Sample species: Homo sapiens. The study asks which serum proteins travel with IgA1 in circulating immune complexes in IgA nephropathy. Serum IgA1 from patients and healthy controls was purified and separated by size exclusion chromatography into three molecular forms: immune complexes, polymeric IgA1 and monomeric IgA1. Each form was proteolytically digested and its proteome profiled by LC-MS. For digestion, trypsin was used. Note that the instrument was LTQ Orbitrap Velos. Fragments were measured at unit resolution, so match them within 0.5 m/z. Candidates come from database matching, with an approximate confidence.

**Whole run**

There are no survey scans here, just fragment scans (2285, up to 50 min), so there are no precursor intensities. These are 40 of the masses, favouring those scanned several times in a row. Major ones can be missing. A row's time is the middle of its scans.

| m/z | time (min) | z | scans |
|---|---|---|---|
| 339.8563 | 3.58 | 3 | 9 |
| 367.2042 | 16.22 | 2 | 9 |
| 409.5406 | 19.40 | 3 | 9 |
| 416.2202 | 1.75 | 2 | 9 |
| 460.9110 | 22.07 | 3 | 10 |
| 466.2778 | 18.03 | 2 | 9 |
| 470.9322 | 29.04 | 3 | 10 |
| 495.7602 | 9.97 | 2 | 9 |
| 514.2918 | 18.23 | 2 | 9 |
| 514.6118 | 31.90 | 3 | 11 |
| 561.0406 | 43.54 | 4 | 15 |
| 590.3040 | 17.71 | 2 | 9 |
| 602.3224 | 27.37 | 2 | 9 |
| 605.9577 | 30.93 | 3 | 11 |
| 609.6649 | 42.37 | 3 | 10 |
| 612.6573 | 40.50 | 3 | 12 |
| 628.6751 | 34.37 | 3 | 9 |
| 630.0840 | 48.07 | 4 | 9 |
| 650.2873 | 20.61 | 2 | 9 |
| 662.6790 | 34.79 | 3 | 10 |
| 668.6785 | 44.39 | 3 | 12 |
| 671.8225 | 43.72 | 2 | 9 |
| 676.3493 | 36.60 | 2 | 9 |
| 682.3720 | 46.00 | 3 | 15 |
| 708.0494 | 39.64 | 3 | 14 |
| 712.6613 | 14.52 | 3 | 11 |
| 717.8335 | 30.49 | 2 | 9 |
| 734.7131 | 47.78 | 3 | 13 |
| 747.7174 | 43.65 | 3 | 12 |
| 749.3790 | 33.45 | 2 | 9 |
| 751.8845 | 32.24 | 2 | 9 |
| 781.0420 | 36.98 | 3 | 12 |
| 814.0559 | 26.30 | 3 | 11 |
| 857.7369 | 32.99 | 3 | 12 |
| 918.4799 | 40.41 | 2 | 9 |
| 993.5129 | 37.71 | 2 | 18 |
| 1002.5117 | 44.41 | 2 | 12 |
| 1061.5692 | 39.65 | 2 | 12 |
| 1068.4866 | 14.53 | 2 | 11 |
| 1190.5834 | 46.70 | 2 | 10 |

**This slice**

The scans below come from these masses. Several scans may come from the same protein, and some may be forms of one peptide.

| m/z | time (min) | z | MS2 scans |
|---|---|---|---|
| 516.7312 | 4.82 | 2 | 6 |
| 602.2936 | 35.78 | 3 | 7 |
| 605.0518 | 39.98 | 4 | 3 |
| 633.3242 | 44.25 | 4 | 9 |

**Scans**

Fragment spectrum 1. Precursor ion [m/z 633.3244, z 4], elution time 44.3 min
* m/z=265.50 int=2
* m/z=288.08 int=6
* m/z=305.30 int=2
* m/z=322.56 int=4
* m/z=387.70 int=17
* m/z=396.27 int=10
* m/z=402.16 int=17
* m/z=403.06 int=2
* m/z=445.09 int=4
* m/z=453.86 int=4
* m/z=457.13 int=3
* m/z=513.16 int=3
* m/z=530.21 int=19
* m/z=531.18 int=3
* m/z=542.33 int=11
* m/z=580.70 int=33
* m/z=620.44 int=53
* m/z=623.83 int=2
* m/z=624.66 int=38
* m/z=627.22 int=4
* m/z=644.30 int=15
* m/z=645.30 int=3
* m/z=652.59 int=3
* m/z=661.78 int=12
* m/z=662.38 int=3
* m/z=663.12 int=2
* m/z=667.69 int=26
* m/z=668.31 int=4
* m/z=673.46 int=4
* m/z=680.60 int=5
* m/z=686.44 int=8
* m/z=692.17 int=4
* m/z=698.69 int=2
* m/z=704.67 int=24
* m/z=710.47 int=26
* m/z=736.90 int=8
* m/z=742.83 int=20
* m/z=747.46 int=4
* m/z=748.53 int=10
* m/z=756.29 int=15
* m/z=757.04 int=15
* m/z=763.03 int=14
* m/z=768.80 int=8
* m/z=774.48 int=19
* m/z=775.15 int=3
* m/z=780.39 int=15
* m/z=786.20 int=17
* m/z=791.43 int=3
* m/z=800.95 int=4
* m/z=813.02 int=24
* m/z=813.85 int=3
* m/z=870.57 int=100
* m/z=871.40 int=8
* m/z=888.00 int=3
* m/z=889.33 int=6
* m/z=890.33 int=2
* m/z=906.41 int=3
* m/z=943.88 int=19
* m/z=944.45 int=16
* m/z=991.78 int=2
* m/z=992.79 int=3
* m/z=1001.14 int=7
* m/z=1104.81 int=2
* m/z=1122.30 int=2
Peak assignments: y2 +IR 288.08, y3 +N 402.16, y4 +Q 530.21, y5 +N 644.30, y6 +F 791.43, y6++ 396.27, y7 +D 906.41, y7++ 453.86, y19+++ 768.80, b4 457.13, b13++ 756.29, b14++ +I 813.02, b15++ +D 870.57, b16++ +F 943.88, b17++ +N 1001.14, b18+++ +Q 710.47, b19+++ +N 748.53, b20+++ +I 786.20, y5-NH3 627.22, y7-NH3 889.33, b7-NH3 780.39, b14+++ or a5 542.33, b15+++ or b10-H2O++ 580.70, b17+++ or y11-H2O++ 667.69, y3 iso1 403.06, y4 iso1 531.18, y5 iso1 645.30, y7-NH3 iso1 890.33
Candidates:
#1 ILDDLRAEDHFSVIDFNQNIR	0.99
Source protein: Inter-alpha-trypsin inhibitor heavy chain H2 (ITIH2, P19823)

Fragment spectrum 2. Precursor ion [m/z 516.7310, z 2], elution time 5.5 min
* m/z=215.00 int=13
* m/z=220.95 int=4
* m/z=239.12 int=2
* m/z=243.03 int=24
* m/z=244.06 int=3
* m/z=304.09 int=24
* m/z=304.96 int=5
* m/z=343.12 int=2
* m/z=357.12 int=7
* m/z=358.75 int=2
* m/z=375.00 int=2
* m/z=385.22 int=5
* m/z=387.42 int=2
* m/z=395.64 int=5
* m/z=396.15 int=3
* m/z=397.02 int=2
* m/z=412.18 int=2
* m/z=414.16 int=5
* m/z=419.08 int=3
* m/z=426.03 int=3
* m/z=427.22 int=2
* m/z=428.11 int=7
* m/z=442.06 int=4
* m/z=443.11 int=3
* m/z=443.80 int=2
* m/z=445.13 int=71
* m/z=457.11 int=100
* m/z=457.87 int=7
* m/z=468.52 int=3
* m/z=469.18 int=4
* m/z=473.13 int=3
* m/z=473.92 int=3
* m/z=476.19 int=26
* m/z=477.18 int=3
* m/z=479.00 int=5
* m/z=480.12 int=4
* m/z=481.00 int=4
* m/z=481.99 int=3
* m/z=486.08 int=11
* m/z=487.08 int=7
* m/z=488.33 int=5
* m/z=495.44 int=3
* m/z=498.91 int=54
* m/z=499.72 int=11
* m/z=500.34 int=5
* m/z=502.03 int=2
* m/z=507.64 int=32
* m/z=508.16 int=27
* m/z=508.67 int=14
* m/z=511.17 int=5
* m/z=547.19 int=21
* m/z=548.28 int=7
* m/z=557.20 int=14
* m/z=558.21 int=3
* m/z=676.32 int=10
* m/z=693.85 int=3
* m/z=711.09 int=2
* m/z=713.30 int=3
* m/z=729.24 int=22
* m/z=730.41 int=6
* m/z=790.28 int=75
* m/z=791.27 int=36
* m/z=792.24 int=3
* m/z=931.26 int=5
Peak assignments: y2 +ER 304.09, y3 +D 419.08, y4 +G 476.19, y5 +A 547.19, y6 +E 676.32, y7 +N 790.28, y7++ 395.64, b2 +IE 243.03, b3 +N 357.12, b4 +E 486.08, b5 +A 557.20, b7 +GD 729.24, b4-NH3 469.18, a2 215.00, parent-H2O++ 507.64, y4 iso1 477.18, y5 iso1 548.28, b5 iso1 558.21, b7 iso1 730.41, y7 iso1 791.27
Candidates:
#1 IENEAGDER	0.90
Source protein: Inter-alpha-trypsin inhibitor heavy chain H2 (ITIH2, P19823)

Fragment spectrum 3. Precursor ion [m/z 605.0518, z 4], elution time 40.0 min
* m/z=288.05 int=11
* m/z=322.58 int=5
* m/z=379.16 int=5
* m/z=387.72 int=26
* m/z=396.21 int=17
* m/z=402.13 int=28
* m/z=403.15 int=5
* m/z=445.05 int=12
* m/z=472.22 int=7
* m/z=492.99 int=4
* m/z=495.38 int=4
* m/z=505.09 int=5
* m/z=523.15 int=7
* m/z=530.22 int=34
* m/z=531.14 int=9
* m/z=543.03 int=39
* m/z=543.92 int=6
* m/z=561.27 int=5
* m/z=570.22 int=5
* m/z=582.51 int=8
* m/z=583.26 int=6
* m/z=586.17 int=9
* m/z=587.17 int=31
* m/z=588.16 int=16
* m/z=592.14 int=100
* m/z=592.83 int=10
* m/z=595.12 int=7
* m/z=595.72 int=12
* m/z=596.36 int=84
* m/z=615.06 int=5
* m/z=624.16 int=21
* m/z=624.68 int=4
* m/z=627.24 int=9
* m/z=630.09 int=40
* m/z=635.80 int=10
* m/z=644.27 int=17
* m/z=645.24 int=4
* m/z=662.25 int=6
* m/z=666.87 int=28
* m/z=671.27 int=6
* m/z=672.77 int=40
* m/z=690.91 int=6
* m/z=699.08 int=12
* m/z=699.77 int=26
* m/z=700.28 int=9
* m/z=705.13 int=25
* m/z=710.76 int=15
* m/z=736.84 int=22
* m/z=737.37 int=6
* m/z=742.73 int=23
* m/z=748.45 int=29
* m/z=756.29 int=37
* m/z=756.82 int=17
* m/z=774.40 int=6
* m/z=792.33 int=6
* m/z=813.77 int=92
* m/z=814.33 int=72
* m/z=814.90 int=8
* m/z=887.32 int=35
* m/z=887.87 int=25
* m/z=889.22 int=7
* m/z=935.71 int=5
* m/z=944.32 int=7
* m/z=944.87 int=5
Relative to scan 1, the neutral mass is about 113.09 Da lighter. The peaks in common include that scan's y2, y3, y4, y5 and y6++. Shifted by that mass, divided by the ion's charge: scan 1's b13++ to 699.77 (b12++ here), b14++ to 756.29 (b13++ here), b15++ to 813.77 (b14++ here), b16++ to 887.32 (b15++ here), b17++ to 944.32 (b16++ here).
Peak assignments: y2 +IR 288.05, y3 +N 402.13, y4 +Q 530.22, y5 +N 644.27, y6++ +F 396.21, b12++ 699.77, b13++ +I 756.29, b14++ +D 813.77, b14+++ 543.03, b15++ +F 887.32, b15+++ 592.14, b16++ +N 944.32, b16+++ 630.09, b17+++ +Q 672.77, b18+++ +N 710.76, y5-NH3 627.24, y6-NH3 774.40, y3 iso1 403.15, y4 iso1 531.14, y5 iso1 645.24
Candidates:
#1 LDDLRAEDHFSVIDFNQNIR	0.90
Source protein: Inter-alpha-trypsin inhibitor heavy chain H2 (ITIH2, P19823)

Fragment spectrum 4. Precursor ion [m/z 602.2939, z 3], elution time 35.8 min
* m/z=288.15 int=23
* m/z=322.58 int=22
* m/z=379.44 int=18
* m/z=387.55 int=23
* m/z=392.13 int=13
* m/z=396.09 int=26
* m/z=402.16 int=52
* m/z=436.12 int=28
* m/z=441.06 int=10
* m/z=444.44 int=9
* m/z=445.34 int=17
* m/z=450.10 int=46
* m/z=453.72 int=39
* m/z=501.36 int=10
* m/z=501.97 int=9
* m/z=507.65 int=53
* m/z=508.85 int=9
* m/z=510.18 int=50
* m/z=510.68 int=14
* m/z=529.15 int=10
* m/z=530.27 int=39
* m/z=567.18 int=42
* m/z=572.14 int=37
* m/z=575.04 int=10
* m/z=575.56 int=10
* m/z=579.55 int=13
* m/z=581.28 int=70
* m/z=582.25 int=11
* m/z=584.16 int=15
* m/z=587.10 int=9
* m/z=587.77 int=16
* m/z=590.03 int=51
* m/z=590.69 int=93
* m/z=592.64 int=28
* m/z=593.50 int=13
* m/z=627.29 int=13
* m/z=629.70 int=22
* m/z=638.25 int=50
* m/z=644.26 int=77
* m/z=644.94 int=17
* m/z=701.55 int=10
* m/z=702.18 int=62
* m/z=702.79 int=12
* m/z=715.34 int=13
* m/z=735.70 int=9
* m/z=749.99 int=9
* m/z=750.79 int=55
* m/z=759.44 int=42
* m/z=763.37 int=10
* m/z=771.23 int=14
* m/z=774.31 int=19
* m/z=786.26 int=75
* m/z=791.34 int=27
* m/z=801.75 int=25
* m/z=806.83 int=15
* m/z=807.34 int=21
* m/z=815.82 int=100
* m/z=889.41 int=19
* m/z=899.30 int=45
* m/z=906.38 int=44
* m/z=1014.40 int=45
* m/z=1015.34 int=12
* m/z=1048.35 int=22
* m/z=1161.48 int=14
Against scan 3, this peptide measures about 612.32 Da lighter. The peaks in common include scan 3's y2, y3, y4 and y5. Shifted by that mass, divided by the ion's charge: scan 3's b13++ to 450.10 (b8++ here), b14++ to 507.65 (b9++ here), b15++ to 581.28 (b10++ here), b16++ to 638.25 (b11++ here).
Peak assignments: y2 +IR 288.15, y3 +N 402.16, y4 +Q 530.27, y5 +N 644.26, y5++ 322.58, y6 +F 791.34, y7 +D 906.38, y7++ 453.72, y8++ +I 510.18, b7 786.26, b8 +I 899.30, b8++ 450.10, b9 +D 1014.40, b9++ 507.65, b10 +F 1161.48, b10++ 581.28, b11++ +N 638.25, b12++ +Q 702.18, b13++ +N 759.44, b14++ +I 815.82, y5-NH3 627.29, y6-NH3 774.31, y8-H2O++ 501.36, b14-H2O++ 806.83, b10-H2O++ or a5 572.14, b9 iso1 1015.34
Candidates:
#1 AEDHFSVIDFNQNIR	0.99
Source protein: Inter-alpha-trypsin inhibitor heavy chain H2 (ITIH2, P19823)

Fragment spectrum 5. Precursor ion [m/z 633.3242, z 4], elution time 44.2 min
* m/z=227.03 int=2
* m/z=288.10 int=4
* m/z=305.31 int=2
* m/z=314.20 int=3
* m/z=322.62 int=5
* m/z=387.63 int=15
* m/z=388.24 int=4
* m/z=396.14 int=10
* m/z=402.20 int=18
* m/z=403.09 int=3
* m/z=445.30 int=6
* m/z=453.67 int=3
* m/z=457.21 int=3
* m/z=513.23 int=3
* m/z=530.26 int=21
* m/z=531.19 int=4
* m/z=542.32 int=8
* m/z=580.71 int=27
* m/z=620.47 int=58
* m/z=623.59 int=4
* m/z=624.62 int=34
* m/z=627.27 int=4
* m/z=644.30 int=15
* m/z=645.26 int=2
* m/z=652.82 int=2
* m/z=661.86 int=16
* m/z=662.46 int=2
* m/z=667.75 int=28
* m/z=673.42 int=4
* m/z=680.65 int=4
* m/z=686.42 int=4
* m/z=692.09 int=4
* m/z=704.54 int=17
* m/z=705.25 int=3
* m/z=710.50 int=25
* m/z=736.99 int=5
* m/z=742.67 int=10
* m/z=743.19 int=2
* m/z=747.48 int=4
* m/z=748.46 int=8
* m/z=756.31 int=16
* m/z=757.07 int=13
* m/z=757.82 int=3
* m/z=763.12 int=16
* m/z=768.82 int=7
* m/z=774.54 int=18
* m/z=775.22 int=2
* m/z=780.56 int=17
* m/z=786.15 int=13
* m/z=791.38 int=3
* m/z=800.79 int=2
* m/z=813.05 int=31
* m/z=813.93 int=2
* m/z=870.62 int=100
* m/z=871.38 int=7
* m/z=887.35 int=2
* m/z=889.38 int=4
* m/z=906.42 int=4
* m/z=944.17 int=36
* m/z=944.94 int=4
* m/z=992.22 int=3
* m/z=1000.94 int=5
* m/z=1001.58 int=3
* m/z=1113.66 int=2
Same precursor as scan 1 and at about the same time. Recurring here: that scan's b20+++, y2, y3, y4, y5, y6, y6++ and y7.
Peak assignments: y2 +IR 288.10, y3 +N 402.20, y4 +Q 530.26, y5 +N 644.30, y6 +F 791.38, y6++ 396.14, y7 +D 906.42, b2 +IL 227.03, b4 +DD 457.21, b13++ 756.31, b14++ +I 813.05, b15++ +D 870.62, b16++ +F 944.17, b17++ +N 1000.94, b18+++ +Q 710.50, b20+++ +NI 786.15, y4-NH3 513.23, y5-NH3 627.27, y7-NH3 889.38, a3 314.20, b10-H2O++ or b15+++ 580.71, b17+++ or y11-H2O++ 667.75, y3 iso1 403.09, y4 iso1 531.19, y5 iso1 645.26
Candidates:
#1 ILDDLRAEDHFSVIDFNQNIR	0.99
Source protein: Inter-alpha-trypsin inhibitor heavy chain H2 (ITIH2, P19823)

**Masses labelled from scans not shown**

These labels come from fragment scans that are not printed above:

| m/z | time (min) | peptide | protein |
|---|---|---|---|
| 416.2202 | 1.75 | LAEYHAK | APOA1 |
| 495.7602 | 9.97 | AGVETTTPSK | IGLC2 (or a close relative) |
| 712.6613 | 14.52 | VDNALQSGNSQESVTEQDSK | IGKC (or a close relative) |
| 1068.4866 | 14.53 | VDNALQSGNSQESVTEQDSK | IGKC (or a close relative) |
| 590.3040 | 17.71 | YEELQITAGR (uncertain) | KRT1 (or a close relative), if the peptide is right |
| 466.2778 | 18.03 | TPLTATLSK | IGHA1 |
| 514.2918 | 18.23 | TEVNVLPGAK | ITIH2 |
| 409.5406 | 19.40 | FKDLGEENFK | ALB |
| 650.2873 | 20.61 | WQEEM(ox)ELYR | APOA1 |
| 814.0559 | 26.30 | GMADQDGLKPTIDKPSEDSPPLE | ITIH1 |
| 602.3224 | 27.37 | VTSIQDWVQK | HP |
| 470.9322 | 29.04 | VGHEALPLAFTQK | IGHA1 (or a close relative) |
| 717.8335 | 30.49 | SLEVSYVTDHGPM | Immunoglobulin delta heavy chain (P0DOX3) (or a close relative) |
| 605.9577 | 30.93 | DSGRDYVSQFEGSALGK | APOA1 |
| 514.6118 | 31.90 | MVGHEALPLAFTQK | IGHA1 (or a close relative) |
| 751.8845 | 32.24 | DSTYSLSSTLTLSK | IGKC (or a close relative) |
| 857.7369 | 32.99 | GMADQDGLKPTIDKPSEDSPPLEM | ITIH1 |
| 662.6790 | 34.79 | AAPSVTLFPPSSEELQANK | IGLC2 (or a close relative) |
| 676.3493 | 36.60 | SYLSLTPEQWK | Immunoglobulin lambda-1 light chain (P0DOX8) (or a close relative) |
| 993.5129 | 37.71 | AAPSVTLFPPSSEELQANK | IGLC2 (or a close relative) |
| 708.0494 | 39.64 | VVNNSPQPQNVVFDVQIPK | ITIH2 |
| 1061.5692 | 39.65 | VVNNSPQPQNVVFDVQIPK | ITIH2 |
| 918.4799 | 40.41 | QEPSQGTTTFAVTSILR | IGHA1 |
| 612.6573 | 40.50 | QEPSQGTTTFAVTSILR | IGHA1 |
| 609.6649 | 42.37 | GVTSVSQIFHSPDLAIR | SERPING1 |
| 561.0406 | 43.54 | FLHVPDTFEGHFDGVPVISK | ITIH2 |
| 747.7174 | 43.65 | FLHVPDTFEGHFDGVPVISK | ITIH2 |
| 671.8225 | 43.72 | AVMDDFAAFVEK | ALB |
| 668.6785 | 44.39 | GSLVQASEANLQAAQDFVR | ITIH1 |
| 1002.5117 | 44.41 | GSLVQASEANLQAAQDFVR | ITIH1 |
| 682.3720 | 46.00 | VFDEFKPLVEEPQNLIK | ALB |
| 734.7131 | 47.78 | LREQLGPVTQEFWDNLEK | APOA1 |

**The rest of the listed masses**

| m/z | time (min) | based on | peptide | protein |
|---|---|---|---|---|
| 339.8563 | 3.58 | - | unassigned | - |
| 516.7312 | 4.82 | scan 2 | IENEAGDER | ITIH2 |
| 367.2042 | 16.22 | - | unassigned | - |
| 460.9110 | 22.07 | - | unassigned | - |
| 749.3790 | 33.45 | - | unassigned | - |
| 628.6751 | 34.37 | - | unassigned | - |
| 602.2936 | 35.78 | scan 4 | AEDHFSVIDFNQNIR | ITIH2 |
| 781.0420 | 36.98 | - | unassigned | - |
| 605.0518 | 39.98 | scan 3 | LDDLRAEDHFSVIDFNQNIR | ITIH2 |
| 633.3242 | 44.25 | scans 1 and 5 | ILDDLRAEDHFSVIDFNQNIR | ITIH2 |
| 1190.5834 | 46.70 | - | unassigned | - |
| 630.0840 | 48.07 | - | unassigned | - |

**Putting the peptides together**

- Scans 1, 2, 3, 4 and 5: 4 peptides of Inter-alpha-trypsin inhibitor heavy chain H2 (ITIH2, P19823). These scans cover residues 336-356 and 630-638 of its 946 residues.